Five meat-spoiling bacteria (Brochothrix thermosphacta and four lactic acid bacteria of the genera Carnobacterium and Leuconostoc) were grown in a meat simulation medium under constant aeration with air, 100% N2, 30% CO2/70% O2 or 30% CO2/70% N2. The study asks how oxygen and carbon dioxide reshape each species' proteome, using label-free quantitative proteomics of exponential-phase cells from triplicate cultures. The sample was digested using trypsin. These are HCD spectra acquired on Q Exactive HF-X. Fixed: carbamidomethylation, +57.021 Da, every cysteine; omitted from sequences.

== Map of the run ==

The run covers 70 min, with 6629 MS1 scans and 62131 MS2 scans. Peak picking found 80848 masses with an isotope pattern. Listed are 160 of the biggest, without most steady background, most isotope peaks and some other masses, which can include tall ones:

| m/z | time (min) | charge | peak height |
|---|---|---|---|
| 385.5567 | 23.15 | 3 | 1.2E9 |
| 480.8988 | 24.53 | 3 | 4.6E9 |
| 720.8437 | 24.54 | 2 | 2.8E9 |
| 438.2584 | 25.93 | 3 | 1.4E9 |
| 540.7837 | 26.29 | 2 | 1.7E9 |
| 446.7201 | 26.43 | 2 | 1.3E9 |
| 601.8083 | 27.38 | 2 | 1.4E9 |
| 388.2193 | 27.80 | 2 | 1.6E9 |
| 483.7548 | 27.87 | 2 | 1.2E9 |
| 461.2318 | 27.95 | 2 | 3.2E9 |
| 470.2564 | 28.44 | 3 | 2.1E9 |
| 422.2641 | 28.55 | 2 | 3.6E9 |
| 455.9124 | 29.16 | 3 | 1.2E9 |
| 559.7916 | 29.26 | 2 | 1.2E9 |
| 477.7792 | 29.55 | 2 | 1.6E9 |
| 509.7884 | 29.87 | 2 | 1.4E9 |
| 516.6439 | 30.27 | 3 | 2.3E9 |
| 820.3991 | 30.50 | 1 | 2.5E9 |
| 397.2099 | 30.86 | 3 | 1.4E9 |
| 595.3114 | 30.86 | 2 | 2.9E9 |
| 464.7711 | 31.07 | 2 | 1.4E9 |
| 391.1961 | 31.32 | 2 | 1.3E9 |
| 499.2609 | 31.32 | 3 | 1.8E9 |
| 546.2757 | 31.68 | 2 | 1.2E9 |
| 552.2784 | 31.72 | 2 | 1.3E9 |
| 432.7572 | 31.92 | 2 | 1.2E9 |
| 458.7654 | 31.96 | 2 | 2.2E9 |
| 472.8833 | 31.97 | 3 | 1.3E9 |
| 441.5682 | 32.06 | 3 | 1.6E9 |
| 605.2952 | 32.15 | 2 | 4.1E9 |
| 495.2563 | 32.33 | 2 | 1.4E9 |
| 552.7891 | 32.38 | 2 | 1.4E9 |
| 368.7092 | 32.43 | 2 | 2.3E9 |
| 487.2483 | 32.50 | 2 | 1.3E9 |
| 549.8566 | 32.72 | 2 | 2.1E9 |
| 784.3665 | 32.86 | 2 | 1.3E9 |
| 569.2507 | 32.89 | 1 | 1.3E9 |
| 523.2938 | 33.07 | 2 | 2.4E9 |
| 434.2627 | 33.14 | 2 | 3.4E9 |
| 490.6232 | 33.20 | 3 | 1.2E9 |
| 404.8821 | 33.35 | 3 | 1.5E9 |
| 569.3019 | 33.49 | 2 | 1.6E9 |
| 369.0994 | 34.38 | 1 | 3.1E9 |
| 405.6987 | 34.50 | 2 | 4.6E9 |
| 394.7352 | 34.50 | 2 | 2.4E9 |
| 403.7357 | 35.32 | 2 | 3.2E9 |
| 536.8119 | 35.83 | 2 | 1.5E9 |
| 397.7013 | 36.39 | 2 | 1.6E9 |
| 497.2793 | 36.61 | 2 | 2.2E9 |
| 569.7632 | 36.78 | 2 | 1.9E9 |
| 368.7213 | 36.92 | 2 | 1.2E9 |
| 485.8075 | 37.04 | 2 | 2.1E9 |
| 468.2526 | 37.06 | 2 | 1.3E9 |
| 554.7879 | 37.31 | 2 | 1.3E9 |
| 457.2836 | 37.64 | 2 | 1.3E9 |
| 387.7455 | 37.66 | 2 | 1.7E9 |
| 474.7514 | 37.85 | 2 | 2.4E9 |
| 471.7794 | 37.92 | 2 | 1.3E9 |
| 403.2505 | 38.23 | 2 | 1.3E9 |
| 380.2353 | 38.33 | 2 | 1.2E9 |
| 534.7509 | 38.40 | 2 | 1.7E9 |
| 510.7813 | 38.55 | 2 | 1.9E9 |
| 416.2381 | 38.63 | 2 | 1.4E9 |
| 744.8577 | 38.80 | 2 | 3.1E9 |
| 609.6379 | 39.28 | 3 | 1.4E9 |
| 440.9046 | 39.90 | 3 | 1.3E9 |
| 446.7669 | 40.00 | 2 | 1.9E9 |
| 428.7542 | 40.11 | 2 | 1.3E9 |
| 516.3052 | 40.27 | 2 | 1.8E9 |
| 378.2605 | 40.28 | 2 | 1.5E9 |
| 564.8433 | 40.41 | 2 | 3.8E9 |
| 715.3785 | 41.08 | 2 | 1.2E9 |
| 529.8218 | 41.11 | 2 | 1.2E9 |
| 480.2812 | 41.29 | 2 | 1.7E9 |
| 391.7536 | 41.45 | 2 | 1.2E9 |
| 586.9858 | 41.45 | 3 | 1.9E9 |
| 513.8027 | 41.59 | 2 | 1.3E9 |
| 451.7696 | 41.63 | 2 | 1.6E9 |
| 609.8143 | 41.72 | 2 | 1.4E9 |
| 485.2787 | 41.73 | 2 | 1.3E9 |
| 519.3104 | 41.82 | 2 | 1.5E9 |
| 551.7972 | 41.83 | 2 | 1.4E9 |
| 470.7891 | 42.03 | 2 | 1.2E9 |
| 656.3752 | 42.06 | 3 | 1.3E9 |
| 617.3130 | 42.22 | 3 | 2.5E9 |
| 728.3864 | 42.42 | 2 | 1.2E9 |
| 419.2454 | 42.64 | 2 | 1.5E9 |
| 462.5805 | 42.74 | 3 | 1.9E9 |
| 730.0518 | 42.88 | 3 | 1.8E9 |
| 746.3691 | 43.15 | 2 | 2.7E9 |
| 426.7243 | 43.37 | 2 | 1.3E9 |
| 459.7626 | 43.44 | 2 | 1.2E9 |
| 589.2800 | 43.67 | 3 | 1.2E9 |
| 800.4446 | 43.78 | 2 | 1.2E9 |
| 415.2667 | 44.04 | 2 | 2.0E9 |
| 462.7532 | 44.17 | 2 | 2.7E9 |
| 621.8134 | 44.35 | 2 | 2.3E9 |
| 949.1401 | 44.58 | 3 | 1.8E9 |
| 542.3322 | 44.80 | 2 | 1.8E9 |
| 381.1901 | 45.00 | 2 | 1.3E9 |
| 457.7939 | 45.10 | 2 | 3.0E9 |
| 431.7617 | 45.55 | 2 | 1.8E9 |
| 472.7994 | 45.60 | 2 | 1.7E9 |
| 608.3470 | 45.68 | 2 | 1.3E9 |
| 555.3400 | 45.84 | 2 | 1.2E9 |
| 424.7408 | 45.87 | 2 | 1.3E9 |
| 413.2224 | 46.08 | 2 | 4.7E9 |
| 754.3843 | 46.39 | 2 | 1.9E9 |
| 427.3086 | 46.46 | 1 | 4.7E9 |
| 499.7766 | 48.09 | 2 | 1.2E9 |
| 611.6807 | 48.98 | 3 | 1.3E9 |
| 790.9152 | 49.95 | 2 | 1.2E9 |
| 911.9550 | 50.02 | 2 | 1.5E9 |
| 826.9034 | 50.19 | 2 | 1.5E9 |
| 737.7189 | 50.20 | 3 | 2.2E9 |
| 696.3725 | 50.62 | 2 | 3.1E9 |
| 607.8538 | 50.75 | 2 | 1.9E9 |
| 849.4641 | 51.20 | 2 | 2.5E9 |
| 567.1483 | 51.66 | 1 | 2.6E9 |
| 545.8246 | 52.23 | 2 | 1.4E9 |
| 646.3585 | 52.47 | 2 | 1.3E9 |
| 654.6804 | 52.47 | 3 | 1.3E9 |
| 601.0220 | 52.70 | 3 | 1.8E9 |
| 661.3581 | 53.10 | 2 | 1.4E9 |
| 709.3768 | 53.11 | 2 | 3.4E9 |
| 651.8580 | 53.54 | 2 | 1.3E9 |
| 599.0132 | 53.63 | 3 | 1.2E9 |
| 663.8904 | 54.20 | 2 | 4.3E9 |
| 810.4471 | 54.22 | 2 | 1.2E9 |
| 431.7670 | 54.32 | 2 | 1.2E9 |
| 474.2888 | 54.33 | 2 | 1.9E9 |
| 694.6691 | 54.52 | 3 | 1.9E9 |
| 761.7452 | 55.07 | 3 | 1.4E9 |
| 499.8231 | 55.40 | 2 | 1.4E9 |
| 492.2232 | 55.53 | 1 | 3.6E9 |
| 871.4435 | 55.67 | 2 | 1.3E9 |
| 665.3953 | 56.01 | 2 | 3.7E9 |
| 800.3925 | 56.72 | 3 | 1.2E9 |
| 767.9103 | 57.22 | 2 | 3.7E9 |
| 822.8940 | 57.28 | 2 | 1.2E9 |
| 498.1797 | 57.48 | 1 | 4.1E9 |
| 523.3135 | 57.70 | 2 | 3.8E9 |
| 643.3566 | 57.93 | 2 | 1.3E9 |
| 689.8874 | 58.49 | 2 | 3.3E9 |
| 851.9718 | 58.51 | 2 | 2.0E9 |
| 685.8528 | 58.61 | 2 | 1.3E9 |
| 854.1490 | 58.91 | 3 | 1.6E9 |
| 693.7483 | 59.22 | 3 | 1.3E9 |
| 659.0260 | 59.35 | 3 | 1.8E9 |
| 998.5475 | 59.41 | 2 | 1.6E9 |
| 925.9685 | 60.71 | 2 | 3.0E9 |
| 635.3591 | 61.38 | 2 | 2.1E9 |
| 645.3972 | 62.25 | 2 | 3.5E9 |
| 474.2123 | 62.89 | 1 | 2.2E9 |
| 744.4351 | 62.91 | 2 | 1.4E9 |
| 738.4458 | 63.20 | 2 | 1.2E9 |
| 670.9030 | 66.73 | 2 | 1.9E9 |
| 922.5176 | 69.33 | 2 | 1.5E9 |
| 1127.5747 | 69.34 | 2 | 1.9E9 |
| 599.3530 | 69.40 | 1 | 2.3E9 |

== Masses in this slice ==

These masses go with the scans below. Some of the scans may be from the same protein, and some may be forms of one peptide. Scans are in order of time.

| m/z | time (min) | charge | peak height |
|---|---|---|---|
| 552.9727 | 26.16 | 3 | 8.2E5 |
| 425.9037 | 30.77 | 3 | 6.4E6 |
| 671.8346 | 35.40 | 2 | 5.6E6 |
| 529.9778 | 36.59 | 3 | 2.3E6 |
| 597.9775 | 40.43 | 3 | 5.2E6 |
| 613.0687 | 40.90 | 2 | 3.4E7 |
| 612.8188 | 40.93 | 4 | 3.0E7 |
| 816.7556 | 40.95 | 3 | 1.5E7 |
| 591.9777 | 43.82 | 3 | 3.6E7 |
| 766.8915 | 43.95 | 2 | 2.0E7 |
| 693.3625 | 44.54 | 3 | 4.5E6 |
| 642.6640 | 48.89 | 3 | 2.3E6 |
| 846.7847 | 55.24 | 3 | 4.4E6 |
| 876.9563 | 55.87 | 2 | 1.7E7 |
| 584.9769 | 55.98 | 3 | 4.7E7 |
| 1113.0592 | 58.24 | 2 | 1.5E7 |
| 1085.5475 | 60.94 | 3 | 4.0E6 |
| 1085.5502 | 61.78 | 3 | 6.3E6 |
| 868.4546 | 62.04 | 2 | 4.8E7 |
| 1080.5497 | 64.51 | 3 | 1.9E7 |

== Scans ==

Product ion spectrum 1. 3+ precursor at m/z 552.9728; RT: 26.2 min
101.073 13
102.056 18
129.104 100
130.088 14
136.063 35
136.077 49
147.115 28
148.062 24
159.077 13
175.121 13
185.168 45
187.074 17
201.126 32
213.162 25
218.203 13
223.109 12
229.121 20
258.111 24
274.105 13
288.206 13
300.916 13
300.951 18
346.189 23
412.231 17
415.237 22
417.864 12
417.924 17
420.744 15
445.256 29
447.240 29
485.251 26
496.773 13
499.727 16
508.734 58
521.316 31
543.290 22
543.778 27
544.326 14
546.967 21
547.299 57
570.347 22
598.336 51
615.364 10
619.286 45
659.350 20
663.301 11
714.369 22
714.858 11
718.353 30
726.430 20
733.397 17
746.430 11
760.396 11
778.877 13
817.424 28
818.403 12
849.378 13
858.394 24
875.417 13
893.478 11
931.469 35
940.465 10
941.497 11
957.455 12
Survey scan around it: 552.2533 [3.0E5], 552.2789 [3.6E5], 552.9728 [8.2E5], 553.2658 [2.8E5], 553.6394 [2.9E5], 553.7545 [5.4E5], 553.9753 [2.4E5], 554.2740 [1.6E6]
Best match: RAEQIKNGTDVVGNR
Reliability: very strong
What each peak is: 101.073 Q immonium; 102.056 E immonium; 175.121 y1+; 274.105 GTD internal; 346.189 y3+; 412.231 b7-NH3++; 420.744 b7++; 445.256 y4+; 485.251 b4+; 544.326 y5+; 546.967 precursor-H2O+++; 547.299 precursor-NH3+++; 598.336 b5+; 659.350 y6+; 726.430 b6+; 760.396 y7+; 817.424 y8+; 931.469 y9+

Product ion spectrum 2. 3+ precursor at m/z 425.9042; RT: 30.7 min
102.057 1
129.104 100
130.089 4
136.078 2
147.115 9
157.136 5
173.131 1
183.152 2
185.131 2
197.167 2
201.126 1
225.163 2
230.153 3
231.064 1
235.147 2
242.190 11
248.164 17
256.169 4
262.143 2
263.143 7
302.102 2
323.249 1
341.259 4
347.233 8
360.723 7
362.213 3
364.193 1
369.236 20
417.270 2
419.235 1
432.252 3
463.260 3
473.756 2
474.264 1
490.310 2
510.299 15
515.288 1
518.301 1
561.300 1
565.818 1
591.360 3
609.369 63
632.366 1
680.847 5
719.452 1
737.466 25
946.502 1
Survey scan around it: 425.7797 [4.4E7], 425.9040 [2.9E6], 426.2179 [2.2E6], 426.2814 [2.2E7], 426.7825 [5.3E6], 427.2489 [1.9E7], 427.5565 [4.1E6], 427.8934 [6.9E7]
Best match: KVSEAESIAVDK
Reliability: strong
What each peak is: 102.057 E immonium; 129.104 y1-H2O+; 130.089 y1-NH3+; 147.115 y1+; 262.143 y2+; 432.252 y4+; 515.288 b5+; 632.366 y6+

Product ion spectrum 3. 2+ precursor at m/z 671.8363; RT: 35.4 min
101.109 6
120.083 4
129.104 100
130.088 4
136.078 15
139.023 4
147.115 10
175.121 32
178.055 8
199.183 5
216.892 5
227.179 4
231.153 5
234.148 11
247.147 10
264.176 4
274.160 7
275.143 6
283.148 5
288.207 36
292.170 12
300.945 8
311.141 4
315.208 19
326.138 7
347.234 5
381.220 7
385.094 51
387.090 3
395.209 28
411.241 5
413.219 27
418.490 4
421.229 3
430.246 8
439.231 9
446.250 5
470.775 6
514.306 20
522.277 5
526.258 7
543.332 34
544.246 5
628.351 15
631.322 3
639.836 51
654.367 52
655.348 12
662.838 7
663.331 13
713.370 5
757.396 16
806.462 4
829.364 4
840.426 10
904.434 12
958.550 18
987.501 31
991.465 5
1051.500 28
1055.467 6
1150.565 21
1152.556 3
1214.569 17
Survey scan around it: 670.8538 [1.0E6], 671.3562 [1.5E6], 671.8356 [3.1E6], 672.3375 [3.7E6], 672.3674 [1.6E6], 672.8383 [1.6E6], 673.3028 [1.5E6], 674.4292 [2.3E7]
Best match: KYFM[Oxidation]ENPELR
Reliability: very strong
What each peak is: 101.109 a1+; 120.083 F immonium; 136.078 Y immonium; 175.121 y1+; 264.176 a2+; 274.160 b2-H2O+; 275.143 b2-NH3+; 288.207 y2+; 292.170 b2+; 411.241 a3+; 421.229 b3-H2O+; 514.306 y4+; 522.277 b4-CH4SO+; 526.258 y8++; 628.351 y5+; 639.836 precursor-CH4SO++; 757.396 y6+; 829.364 b6+; 904.434 y7+; 987.501 y8-CH4SO+; 991.465 b8-CH4SO+; 1051.500 y8+; 1055.467 b8+; 1150.565 y9-CH4SO+; 1214.569 y9+

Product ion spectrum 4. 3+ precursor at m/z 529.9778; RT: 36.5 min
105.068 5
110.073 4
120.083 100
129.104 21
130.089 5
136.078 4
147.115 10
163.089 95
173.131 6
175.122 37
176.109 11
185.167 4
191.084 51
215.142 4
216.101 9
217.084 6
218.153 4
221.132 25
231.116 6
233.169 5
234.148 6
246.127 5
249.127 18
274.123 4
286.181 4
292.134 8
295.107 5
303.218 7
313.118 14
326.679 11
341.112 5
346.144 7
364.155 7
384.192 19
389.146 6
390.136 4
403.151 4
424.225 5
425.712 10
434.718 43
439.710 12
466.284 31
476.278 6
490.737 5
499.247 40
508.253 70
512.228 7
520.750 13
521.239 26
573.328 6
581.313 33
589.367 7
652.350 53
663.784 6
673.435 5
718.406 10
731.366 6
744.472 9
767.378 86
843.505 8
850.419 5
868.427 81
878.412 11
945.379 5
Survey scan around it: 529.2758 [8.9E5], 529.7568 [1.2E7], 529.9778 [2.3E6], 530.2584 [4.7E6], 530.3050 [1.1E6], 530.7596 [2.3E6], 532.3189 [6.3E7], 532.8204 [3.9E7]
Best match: KVSEAESIAVDKIAK
Reliability: strong
What each peak is: 129.104 y1-H2O+; 130.089 y1-NH3+; 147.115 y1+; 218.153 y2+; 673.435 y6+; 731.366 b7+; 744.472 y7+

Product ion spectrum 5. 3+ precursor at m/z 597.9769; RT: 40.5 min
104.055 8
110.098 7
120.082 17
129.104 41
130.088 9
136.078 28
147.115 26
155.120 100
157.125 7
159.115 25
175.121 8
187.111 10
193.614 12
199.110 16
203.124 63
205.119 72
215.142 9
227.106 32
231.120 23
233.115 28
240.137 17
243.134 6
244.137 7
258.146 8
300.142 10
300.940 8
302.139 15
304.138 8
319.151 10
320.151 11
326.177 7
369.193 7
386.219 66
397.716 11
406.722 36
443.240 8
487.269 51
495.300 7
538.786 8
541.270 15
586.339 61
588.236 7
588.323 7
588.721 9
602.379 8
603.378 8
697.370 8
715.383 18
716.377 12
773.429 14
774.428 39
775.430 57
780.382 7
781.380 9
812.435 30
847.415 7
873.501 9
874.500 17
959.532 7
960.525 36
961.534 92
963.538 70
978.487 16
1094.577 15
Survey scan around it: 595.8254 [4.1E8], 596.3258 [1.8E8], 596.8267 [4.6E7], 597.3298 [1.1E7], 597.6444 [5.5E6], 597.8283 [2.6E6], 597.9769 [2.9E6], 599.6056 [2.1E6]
Best match: EKVGVM[Oxidation]FGNPEVTPGGR selected as M+2
Reliability: strong
What each peak is: 104.055 M immonium; 120.082 F immonium; 175.121 y1+; 193.614 y4++; 199.110 b4-NH3++; 240.137 b2-H2O+; 244.137 y5++; 258.146 b2+; 304.138 GVM[Oxidation] internal; 326.177 PEV internal; 369.193 y4-NH3+; 386.219 y4+; 397.716 y8-H2O++; 406.722 y8++; 487.269 y5+; 495.300 b5-H2O+; 586.339 y6+; 697.370 y7-H2O+; 715.383 y7+; 812.435 y8+; 847.415 b8-NH3+; 978.487 b9+

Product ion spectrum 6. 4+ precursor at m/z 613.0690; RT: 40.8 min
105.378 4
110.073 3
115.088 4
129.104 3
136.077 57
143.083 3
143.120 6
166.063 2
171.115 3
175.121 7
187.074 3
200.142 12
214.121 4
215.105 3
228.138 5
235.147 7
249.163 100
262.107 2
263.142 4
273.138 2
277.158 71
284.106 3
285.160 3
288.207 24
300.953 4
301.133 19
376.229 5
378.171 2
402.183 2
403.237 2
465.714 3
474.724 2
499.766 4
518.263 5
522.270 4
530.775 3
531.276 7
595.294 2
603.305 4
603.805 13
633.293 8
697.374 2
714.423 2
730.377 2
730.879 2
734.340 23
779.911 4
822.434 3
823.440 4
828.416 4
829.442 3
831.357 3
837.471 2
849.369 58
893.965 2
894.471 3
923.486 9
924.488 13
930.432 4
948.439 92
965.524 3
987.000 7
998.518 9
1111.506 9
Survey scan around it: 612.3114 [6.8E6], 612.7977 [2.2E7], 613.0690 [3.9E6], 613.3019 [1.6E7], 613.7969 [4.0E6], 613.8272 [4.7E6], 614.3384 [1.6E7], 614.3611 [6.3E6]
Best match: AAYGIGEEVVEEEKTEPVKNEK selected as M+1
Reliability: strong
What each peak is: 115.088 a2+; 129.104 y1-H2O+; 136.077 Y immonium; 143.083 b2+; 714.423 y6+; 730.377 y12++; 730.879 y12++ isotope; 779.911 y13++; 829.442 y14++; 893.965 y15++; 894.471 y15++ isotope; 987.000 y17++

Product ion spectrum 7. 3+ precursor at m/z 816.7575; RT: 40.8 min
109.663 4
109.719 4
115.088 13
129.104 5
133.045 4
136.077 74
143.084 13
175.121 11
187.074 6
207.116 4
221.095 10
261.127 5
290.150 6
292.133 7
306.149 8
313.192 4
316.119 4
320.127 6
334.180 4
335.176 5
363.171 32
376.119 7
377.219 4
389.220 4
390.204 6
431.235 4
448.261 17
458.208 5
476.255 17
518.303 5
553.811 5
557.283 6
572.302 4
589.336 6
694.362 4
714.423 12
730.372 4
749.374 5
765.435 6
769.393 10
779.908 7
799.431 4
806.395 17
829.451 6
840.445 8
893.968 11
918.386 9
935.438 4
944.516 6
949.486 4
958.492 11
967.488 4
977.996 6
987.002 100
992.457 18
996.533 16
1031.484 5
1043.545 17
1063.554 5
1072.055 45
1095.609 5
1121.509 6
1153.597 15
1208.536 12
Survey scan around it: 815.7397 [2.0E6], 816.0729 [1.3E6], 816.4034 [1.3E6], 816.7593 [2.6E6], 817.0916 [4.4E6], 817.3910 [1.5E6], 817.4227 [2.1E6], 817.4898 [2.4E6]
Best match: AAYGIGEEVVEEEKTEPVKNEK
Reliability: very strong
What each peak is: 115.088 a2+; 129.104 y1-H2O+; 136.077 Y immonium; 143.084 b2+; 187.074 GE internal; 221.095 YG internal; 292.133 AYG internal; 306.149 b3+; 316.119 GEE internal; 334.180 YGI internal; 335.176 a4+; 363.171 b4+; 390.204 y3+; 448.261 a5+; 476.255 b5+; 518.303 y4+; 714.423 y6+; 730.372 y12++; 769.393 y20+++; 779.908 y13++; 829.451 y14++; 893.968 y15++; 944.516 y8+; 949.486 y16-H2O++; 958.492 y16++; 977.996 y17-H2O++; 987.002 y17++; 1043.545 y18++; 1072.055 y19++; 1153.597 y20++

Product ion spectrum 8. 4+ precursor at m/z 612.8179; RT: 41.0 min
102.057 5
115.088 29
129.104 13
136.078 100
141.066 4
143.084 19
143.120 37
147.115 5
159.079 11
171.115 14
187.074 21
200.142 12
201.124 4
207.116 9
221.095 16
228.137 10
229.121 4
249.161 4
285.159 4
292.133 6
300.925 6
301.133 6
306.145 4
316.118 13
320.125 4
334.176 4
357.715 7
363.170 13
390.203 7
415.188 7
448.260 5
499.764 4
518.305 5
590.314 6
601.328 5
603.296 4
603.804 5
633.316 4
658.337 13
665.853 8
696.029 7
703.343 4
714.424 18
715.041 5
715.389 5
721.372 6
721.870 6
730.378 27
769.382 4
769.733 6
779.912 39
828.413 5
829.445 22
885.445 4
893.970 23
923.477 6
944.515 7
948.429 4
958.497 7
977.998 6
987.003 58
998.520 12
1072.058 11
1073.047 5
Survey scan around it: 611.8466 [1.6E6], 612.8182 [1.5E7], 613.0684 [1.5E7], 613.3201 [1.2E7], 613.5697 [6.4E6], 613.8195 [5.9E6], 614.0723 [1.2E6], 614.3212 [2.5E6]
Same neutral mass as scan 7, in a different charge state and at about the same time. Recurring here: scan 7's y8+, y12++, y13++, y14++, y15++, y16++, y17++ and y19++.
Best match: AAYGIGEEVVEEEKTEPVKNEK
Reliability: very strong
What each peak is: 102.057 E immonium; 115.088 a2+; 129.104 y1-H2O+; 136.078 Y immonium; 143.084 b2+; 143.120 GI-CO internal; 147.115 y1+; 159.079 GE-CO internal; 171.115 GI internal; 187.074 GE internal; 201.124 EV-CO internal; 221.095 YG internal; 228.137 GIG internal; 229.121 EV internal; 292.133 AYG internal; 306.145 b3+; 316.118 GEE internal; 357.715 y6++; 363.170 b4+; 390.203 y3+; 415.188 GEEV internal; 518.305 y4+; 601.328 y10++; 658.337 y17+++; 665.853 y11++; 696.029 y18+++; 714.424 y6+; 715.041 y19+++; 721.372 y12-H2O++; 721.870 y12-NH3++; 730.378 y12++; 779.912 y13++; 829.445 y14++; 885.445 y15-NH3++; 893.970 y15++; 944.515 y8+; 958.497 y16++; 977.998 y17-H2O++; 987.003 y17++; 1072.058 y19++

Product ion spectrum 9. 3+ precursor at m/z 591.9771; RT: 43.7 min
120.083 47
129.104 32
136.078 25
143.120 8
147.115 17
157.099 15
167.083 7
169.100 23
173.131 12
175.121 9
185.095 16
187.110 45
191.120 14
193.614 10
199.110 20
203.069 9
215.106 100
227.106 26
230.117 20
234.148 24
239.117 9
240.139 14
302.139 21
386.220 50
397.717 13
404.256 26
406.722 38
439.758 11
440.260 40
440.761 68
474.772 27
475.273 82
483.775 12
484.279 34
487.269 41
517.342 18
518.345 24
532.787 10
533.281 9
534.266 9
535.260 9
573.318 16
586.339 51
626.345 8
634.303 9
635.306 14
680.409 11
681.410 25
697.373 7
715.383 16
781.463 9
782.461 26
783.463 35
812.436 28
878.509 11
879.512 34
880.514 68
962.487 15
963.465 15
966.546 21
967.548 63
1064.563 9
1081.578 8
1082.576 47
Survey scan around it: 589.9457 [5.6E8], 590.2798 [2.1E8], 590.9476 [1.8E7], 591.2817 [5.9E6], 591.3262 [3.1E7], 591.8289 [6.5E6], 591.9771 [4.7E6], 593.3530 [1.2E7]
Best match: EKVGVMFGNPEVTPGGR
Reliability: strong
What each peak is: 120.083 F immonium; 175.121 y1+; 193.614 y4++; 199.110 b4-NH3++; 240.139 b2-H2O+; 386.220 y4+; 397.717 y8-H2O++; 406.722 y8++; 487.269 y5+; 586.339 y6+; 626.345 b6-H2O+; 697.373 y7-H2O+; 715.383 y7+; 812.436 y8+; 962.487 b9+

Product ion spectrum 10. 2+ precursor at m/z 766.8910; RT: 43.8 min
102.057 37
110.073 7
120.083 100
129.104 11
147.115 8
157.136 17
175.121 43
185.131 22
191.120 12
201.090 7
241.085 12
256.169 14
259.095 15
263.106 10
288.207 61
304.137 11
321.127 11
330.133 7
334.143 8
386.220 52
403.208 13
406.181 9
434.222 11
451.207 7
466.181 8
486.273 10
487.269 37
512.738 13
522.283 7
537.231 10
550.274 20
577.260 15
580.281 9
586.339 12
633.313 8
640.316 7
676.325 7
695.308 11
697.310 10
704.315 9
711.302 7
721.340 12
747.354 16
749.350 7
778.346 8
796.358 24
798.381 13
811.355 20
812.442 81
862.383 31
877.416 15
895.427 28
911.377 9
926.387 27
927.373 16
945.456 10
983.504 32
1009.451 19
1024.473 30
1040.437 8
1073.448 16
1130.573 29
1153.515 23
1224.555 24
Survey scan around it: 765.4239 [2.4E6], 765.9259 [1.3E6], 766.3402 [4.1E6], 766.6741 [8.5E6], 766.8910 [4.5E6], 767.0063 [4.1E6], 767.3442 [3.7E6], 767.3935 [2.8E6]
Against scan 9, this peptide measures about 241.14 Da lighter. The peaks in common include scan 9's y1+, y4+, y5+, y6+ and y8+. Shifted by that mass: that scan's b9+ to 721.340 (b7+ here).
Best match: VGVM[Oxidation]FGNPEVTPGGR
Reliability: very strong
What each peak is: 102.057 E immonium; 120.083 F immonium; 129.104 a2+; 175.121 y1+; 256.169 b3+; 304.137 GVM[Oxidation] internal; 386.220 y4+; 403.208 b4+; 451.207 GVM[Oxidation]F internal; 466.181 M[Oxidation]FGN internal; 487.269 y5+; 522.283 a5+; 550.274 b5+; 586.339 y6+; 704.315 b7-NH3+; 721.340 b7+; 812.442 y8+; 983.504 y10+; 1130.573 y11+

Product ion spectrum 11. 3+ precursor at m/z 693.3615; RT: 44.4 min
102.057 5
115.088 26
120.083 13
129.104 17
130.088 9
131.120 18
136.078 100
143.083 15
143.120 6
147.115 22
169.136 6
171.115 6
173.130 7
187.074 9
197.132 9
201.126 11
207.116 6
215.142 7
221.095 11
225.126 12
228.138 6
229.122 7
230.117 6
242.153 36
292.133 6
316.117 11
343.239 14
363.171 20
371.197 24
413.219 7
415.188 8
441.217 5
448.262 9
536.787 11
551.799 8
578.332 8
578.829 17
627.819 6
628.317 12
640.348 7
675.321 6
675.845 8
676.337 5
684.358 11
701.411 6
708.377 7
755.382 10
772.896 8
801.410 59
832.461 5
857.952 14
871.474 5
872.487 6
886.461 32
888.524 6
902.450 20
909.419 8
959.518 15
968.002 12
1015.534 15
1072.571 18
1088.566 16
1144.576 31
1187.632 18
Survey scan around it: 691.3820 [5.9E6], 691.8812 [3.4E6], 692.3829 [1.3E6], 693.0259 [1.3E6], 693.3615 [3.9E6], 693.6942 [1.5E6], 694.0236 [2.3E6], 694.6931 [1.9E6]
Best match: AAYGIGEEVVEEEKTEPVK selected as M+1
Reliability: very strong
What each peak is: 102.057 E immonium; 115.088 a2+; 129.104 y1-H2O+; 130.088 y1-NH3+; 136.078 Y immonium; 143.083 b2+; 143.120 GI-CO internal; 147.115 y1+; 169.136 PV-CO internal; 171.115 GI internal; 187.074 GE internal; 197.132 PV internal; 201.126 EV-CO internal; 221.095 YG internal; 228.138 GIG internal; 229.122 EV internal; 292.133 AYG internal; 316.117 GEE internal; 343.239 y3+; 363.171 b4+; 415.188 GEEV internal; 708.377 y12++; 772.896 y13++; 801.410 y14++; 857.952 y15++; 886.461 y16++; 959.518 y8+; 968.002 y17++; 1088.566 y9+; 1187.632 y10+

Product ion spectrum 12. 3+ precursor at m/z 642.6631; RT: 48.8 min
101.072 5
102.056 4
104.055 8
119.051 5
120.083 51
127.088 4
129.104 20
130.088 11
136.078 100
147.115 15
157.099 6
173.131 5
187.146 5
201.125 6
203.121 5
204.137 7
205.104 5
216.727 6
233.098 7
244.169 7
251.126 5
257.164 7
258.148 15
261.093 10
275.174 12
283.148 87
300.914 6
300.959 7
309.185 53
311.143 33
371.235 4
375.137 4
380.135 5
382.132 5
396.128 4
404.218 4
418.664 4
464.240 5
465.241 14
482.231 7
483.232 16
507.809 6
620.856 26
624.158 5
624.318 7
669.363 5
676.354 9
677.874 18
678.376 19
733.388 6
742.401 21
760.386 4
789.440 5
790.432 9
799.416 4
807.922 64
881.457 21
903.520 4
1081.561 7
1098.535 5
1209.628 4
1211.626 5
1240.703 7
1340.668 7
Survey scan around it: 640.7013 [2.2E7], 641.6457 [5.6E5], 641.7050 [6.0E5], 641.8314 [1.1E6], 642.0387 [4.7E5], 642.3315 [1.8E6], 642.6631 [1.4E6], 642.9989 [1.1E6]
Best match: YFMENPELRVEIEQK selected as M+1
Reliability: very strong
What each peak is: 101.072 Q immonium; 102.056 E immonium; 104.055 M immonium; 120.083 F immonium; 129.104 y1-H2O+; 130.088 y1-NH3+; 136.078 Y immonium; 147.115 y1+; 233.098 ME-CO internal; 257.164 y2-H2O+; 258.148 y2-NH3+; 261.093 ME internal; 275.174 y2+; 283.148 a2+; 311.143 b2+; 375.137 MEN internal; 404.218 y3+; 507.809 y8++; 620.856 y10++; 669.363 y11-NH3++; 677.874 y11++; 678.376 y11++ isotope; 733.388 y12-H2O++; 742.401 y12++; 799.416 y13-NH3++; 807.922 y13++; 881.457 y14++; 1240.703 y10+

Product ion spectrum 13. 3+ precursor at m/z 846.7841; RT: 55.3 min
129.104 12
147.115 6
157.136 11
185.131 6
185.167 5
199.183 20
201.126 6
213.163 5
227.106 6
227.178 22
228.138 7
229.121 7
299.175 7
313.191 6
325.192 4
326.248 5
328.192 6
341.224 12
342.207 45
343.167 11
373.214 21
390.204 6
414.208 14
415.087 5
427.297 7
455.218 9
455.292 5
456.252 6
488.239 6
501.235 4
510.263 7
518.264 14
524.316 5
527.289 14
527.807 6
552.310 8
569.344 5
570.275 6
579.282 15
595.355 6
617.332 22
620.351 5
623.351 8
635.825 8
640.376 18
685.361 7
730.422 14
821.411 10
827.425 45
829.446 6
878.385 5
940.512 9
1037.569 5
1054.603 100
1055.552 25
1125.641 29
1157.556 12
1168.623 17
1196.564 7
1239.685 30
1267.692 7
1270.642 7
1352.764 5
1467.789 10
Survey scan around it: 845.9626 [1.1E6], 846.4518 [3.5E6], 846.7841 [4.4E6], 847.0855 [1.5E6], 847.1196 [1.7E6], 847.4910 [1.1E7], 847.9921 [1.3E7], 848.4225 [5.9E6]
Best match: IAKENENQTEIVLDLPEIDPEK selected as M+1
Reliability: strong
What each peak is: 129.104 y1-H2O+; 147.115 y1+; 157.136 a2+; 185.131 b2+; 326.248 IVL internal; 328.192 VLD internal; 342.207 EIV internal; 373.214 y3+; 455.218 DLPE internal; 455.292 EIVL internal; 488.239 y4+; 501.235 KENE internal; 570.275 b10-H2O++; 579.282 b10++; 635.825 b11++; 685.361 b6+; 827.425 y7+; 940.512 y8+; 1157.556 b10+; 1168.623 y10+; 1267.692 y11+; 1270.642 b11+

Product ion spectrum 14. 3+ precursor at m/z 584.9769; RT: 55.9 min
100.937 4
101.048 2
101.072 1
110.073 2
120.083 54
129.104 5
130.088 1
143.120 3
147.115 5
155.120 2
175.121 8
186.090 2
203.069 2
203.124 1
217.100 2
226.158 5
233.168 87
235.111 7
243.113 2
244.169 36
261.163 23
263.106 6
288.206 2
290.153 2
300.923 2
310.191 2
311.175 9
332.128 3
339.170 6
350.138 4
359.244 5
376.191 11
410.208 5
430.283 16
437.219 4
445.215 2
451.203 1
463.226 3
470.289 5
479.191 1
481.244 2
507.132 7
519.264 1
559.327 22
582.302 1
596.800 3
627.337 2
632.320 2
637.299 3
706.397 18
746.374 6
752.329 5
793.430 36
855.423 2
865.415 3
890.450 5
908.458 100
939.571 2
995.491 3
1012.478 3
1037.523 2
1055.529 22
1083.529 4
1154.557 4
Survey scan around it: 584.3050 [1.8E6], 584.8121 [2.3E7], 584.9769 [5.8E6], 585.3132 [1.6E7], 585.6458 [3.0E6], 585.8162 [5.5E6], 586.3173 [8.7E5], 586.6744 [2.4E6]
Best match: QGGIAAFIDAEHALDPK
Reliability: strong
What each peak is: 101.072 a1+; 110.073 H immonium; 120.083 F immonium; 129.104 y1-H2O+; 130.088 y1-NH3+; 147.115 y1+; 186.090 b2+; 226.158 y2-H2O+; 243.113 b3+; 244.169 y2+; 290.153 AAF internal; 339.170 b4-NH3+; 376.191 FID internal; 410.208 b5-NH3+; 437.219 HALD internal; 481.244 b6-NH3+; 596.800 b12-H2O++; 627.337 b7-H2O+; 632.320 b13-H2O++; 746.374 b15-H2O++; 995.491 y9+; 1055.529 b11-H2O+

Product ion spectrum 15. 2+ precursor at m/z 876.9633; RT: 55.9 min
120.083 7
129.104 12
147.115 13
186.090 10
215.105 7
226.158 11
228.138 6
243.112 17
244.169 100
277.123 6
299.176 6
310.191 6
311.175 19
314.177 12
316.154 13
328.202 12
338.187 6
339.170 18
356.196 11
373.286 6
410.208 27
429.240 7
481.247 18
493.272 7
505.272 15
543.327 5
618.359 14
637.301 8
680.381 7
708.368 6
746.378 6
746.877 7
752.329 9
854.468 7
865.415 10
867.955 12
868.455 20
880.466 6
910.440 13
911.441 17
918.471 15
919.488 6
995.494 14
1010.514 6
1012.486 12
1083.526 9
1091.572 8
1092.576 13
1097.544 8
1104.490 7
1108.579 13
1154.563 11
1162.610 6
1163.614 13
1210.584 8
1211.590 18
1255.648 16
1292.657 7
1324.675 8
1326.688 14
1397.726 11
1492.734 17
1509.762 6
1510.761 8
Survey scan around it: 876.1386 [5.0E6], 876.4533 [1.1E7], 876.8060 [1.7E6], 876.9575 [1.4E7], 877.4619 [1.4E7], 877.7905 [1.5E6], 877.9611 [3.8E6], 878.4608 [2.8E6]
The same neutral mass as scan 14, in a different charge state and at about the same time. The peaks in common include scan 14's b2+, b3+, y1+, y2+ and y9+.
Best match: QGGIAAFIDAEHALDPK
Reliability: very strong
What each peak is: 120.083 F immonium; 129.104 y1-H2O+; 147.115 y1+; 186.090 b2+; 226.158 y2-H2O+; 228.138 GGI internal; 243.112 b3+; 244.169 y2+; 299.176 GGIA internal; 328.202 a4+; 338.187 b4-H2O+; 339.170 b4-NH3+; 356.196 b4+; 410.208 b5-NH3+; 481.247 b6-NH3+; 543.327 y5+; 680.381 y6+; 746.378 b15-H2O++; 746.877 b15-H2O++ isotope; 867.955 precursor-H2O++; 868.455 precursor-NH3++; 880.466 y8+; 995.494 y9+; 1108.579 y10+; 1255.648 y11+; 1326.688 y12+; 1397.726 y13+; 1492.734 b15-NH3+; 1509.762 b15+; 1510.761 b15+ isotope
Looks chimeric with: VDVFEAGDIVDVTGTSK/2 at m/z 876.45, with 215.105 b2+; 314.177 b3+; 493.272 y5+; 1091.572 y11+; 1162.610 y12+

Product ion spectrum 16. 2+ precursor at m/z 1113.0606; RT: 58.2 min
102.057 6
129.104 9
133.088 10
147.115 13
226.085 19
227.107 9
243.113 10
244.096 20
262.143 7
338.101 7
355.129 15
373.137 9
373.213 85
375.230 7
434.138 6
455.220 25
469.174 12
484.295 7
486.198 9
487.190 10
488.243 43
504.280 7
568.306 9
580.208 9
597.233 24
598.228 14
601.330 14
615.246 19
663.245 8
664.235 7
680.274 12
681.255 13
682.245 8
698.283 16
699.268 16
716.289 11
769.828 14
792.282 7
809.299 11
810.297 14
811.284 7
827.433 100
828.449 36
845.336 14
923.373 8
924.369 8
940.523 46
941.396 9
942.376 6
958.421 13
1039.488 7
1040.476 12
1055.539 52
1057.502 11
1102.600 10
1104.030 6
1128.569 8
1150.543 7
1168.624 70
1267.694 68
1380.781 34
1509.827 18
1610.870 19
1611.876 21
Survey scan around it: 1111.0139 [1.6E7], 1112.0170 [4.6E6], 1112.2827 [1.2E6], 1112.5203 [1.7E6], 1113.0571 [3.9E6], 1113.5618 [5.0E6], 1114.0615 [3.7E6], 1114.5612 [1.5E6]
Best match: ENENQTEIVLDLPEIDPEK
Reliability: very strong
What each peak is: 102.057 a1+; 129.104 y1-H2O+; 147.115 y1+; 226.085 b2-H2O+; 227.107 PE internal; 243.113 NQ internal; 244.096 b2+; 355.129 b3-H2O+; 373.137 b3+; 373.213 y3+; 455.220 DLPE internal; 469.174 b4-H2O+; 486.198 NENQ internal; 487.190 b4+; 488.243 y4+; 597.233 b5-H2O+; 601.330 y5+; 615.246 b5+; 698.283 b6-H2O+; 699.268 b6-NH3+; 716.289 b6+; 827.433 y7+; 845.336 b7+; 941.396 b8-NH3+; 958.421 b8+; 1039.488 b9-H2O+; 1040.476 b9-NH3+; 1055.539 y9+; 1057.502 b9+; 1168.624 y10+; 1267.694 y11+; 1380.781 y12+; 1509.827 y13+; 1610.870 y14+; 1611.876 y14+ isotope

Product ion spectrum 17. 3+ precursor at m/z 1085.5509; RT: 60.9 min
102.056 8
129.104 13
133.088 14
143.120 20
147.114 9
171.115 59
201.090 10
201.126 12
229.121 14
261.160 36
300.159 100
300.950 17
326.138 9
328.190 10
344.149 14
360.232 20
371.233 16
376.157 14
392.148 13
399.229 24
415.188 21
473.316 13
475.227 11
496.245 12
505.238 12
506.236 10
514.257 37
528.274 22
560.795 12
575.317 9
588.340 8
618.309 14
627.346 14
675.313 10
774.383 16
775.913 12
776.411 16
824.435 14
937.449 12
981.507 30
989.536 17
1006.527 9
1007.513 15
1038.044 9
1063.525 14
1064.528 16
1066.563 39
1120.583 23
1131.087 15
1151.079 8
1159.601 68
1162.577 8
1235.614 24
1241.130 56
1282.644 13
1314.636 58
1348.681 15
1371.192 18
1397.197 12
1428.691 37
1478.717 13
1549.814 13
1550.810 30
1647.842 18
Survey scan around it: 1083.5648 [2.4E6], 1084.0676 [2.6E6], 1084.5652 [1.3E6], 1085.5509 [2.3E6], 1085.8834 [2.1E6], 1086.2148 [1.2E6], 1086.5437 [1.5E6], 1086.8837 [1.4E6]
Best match: VAEVDIM[Oxidation]YGEGISQVGELLDMGSEKDIVNK
Reliability: very strong
What each peak is: 102.056 E immonium; 129.104 y1-H2O+; 143.120 a2+; 147.114 y1+; 171.115 b2+; 201.090 AE internal; 201.126 IS internal; 229.121 EV internal; 261.160 y2+; 300.159 b3+; 326.138 EVD-H2O internal; 328.190 VDI internal; 344.149 EVD internal; 360.232 y3+; 371.233 a4+; 376.157 DIM[Oxidation] internal; 399.229 b4+; 415.188 AEVD internal; 473.316 y4+; 475.227 VDIM[Oxidation] internal; 496.245 b5-H2O+; 514.257 b5+; 560.795 y10++; 588.340 y5+; 618.309 y11++; 627.346 b6+; 774.383 b7+; 824.435 y15++; 937.449 b8+; 981.507 y18++; 989.536 y9+; 1038.044 y19++; 1066.563 y20++; 1120.583 y10+; 1131.087 y21++; 1151.079 y22-NH3++; 1159.601 y22++; 1235.614 y11+; 1241.130 y23++; 1282.644 y24-CH4SO++; 1314.636 y24++; 1348.681 y12+; 1371.192 y25++; 1428.691 y26++; 1647.842 y15+

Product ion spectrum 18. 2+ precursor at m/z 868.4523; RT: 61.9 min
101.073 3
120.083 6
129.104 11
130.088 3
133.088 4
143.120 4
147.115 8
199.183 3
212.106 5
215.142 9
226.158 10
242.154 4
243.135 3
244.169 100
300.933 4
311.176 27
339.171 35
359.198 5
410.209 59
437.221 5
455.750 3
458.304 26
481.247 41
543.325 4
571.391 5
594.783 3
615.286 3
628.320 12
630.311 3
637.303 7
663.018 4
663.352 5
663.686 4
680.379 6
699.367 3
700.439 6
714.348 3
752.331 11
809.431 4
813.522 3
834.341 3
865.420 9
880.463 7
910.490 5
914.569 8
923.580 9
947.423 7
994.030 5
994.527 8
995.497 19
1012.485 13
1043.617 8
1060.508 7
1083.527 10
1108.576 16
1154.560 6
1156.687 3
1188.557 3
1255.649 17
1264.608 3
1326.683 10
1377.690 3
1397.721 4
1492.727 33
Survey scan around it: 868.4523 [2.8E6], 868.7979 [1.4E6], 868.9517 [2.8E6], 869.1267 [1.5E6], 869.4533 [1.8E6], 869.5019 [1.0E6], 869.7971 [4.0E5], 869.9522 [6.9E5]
Against scan 14, this peptide measures about 17.02 Da lighter. Recurring here: scan 14's y1+, y2+ and y9+.
Best match: [Gln->pyro-Glu]-QGGIAAFIDAEHALDPK
Reliability: very strong
What each peak is: 101.073 Q immonium; 120.083 F immonium; 129.104 y1-H2O+; 130.088 y1-NH3+; 147.115 y1+; 226.158 y2-H2O+; 242.154 GIA internal; 244.169 y2+; 311.176 a4+; 339.171 b4+; 359.198 y3+; 410.209 b5+; 437.221 HALD internal; 481.247 b6+; 543.325 y5+; 628.320 b7+; 663.352 y6-NH3+; 680.379 y6+; 699.367 y13++; 809.431 y7+; 880.463 y8+; 995.497 y9+; 1108.576 y10+; 1255.649 y11+; 1264.608 b13+; 1326.683 y12+; 1377.690 b14+; 1397.721 y13+; 1492.727 b15+

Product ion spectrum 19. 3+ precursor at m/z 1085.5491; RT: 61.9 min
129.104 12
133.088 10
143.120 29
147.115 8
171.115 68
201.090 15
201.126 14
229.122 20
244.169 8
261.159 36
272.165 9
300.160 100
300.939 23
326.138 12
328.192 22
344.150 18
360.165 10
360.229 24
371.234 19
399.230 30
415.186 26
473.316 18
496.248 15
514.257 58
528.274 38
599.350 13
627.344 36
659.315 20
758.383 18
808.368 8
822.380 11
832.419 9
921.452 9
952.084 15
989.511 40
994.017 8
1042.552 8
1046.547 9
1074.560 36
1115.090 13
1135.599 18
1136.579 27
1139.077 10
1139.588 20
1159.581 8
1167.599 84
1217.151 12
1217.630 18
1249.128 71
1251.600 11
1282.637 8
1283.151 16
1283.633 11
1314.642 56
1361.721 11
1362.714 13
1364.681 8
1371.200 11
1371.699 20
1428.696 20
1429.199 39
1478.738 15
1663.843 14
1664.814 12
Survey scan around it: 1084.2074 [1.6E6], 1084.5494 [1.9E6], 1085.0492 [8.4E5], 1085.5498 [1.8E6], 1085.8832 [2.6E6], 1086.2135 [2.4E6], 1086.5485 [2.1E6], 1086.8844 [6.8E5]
The same precursor as scan 17. A modification may sit on another residue here, which would move the fragments between the two sites. Shared peaks include that scan's b6+, y1+, y2+, y3+, y4+, y24++, y25++ and y26++.
Best match: VAEVDIMYGEGISQVGELLDM[Oxidation]GSEKDIVNK
Reliability: very strong
What each peak is: 129.104 y1-H2O+; 143.120 a2+; 147.115 y1+; 171.115 b2+; 201.090 AE internal; 201.126 IS internal; 229.122 EV internal; 261.159 y2+; 272.165 a3+; 300.160 b3+; 326.138 EVD-H2O internal; 328.192 VDI internal; 344.150 EVD internal; 360.165 DIM internal; 360.229 y3+; 371.234 a4+; 399.230 b4+; 415.186 AEVD internal; 473.316 y4+; 496.248 b5-H2O+; 514.257 b5+; 599.350 a6+; 627.344 b6+; 758.383 b7+; 832.419 y15++; 921.452 b8+; 989.511 y18++; 1074.560 y20++; 1135.599 y22-CH4SO++; 1136.579 y10+; 1139.077 y21++; 1139.588 y21++ isotope; 1167.599 y22++; 1249.128 y23++; 1251.600 y11+; 1314.642 y24++; 1364.681 y12+; 1371.200 y25++; 1371.699 y25++ isotope; 1428.696 y26++; 1429.199 y26++ isotope; 1663.843 y15+

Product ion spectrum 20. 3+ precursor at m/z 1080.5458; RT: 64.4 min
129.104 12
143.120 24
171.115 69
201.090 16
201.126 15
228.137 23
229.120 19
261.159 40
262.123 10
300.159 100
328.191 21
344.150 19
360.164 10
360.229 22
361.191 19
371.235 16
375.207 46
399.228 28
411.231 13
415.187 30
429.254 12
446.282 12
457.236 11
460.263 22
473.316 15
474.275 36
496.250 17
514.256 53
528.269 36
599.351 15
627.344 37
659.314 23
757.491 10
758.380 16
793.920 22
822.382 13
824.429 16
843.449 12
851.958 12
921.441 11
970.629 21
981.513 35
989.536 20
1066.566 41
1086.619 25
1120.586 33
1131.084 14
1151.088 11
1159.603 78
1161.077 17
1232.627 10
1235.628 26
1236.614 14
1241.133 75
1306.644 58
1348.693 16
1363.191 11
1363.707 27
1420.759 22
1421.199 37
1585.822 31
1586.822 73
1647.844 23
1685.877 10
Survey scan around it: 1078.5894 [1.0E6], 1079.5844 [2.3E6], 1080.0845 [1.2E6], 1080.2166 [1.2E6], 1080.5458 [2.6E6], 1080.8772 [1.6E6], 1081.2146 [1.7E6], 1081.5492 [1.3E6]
Best match: VAEVDIMYGEGISQVGELLDMGSEKDIVNK selected as M+1
Reliability: strong
What each peak is: 129.104 y1-H2O+; 143.120 a2+; 171.115 b2+; 201.090 AE internal; 201.126 IS internal; 228.137 QV internal; 229.120 EV internal; 261.159 y2+; 300.159 b3+; 328.191 VDI internal; 344.150 EVD internal; 360.164 DIM internal; 360.229 y3+; 371.235 a4+; 399.228 b4+; 415.187 AEVD internal; 457.236 EVDI internal; 473.316 y4+; 496.250 b5-H2O+; 514.256 b5+; 599.351 a6+; 627.344 b6+; 758.380 b7+; 824.429 y15++; 921.441 b8+; 981.513 y18++; 989.536 y9+; 1066.566 y20++; 1120.586 y10+; 1131.084 y21++; 1151.088 y22-NH3++; 1159.603 y22++; 1232.627 y23-NH3++; 1241.133 y23++; 1306.644 y24++; 1348.693 y12+; 1363.191 y25++; 1647.844 y15+

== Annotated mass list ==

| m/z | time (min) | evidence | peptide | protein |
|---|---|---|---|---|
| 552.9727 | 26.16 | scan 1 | RAEQIKNGTDVVGNR | recA |
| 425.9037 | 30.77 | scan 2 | KVSEAESIAVDK | recA |
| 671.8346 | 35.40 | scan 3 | KYFM[Oxidation]ENPELR | recA |
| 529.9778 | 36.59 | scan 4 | KVSEAESIAVDKIAK | recA |
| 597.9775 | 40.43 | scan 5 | EKVGVM[Oxidation]FGNPEVTPGGR selected as M+2 | recA |
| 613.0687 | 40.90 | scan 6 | AAYGIGEEVVEEEKTEPVKNEK selected as M+1 | recA |
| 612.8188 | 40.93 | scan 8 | AAYGIGEEVVEEEKTEPVKNEK | recA |
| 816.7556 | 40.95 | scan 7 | AAYGIGEEVVEEEKTEPVKNEK | recA |
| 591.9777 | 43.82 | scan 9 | EKVGVMFGNPEVTPGGR | recA |
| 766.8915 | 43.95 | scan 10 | VGVM[Oxidation]FGNPEVTPGGR | recA |
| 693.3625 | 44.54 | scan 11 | AAYGIGEEVVEEEKTEPVK selected as M+1 | recA |
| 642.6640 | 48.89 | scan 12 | YFMENPELRVEIEQK selected as M+1 | recA |
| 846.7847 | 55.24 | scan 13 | IAKENENQTEIVLDLPEIDPEK selected as M+1 | recA |
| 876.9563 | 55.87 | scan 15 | QGGIAAFIDAEHALDPK | recA |
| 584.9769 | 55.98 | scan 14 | QGGIAAFIDAEHALDPK | recA |
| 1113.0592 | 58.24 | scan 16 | ENENQTEIVLDLPEIDPEK | recA |
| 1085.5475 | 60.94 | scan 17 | VAEVDIM[Oxidation]YGEGISQVGELLDMGSEKDIVNK | recA |
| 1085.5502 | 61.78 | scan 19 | VAEVDIMYGEGISQVGELLDM[Oxidation]GSEKDIVNK | recA |
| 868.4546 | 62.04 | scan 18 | [Gln->pyro-Glu]-QGGIAAFIDAEHALDPK | recA |
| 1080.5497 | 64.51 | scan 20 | VAEVDIMYGEGISQVGELLDMGSEKDIVNK selected as M+1 | recA |

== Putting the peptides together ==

- Scans 1, 2, 3, 4, 5, 6, 7, 8, 9, 10, 11, 12, 13, 14, 15, 16, 17, 18, 19 and 20: 13 peptides of Protein RecA (recA, A0AAW9K4X1). These scans cover residues 85-101, 196-212, 226-240, 256-285, 306-321, 324-345 and 351-384 of its 384 residues.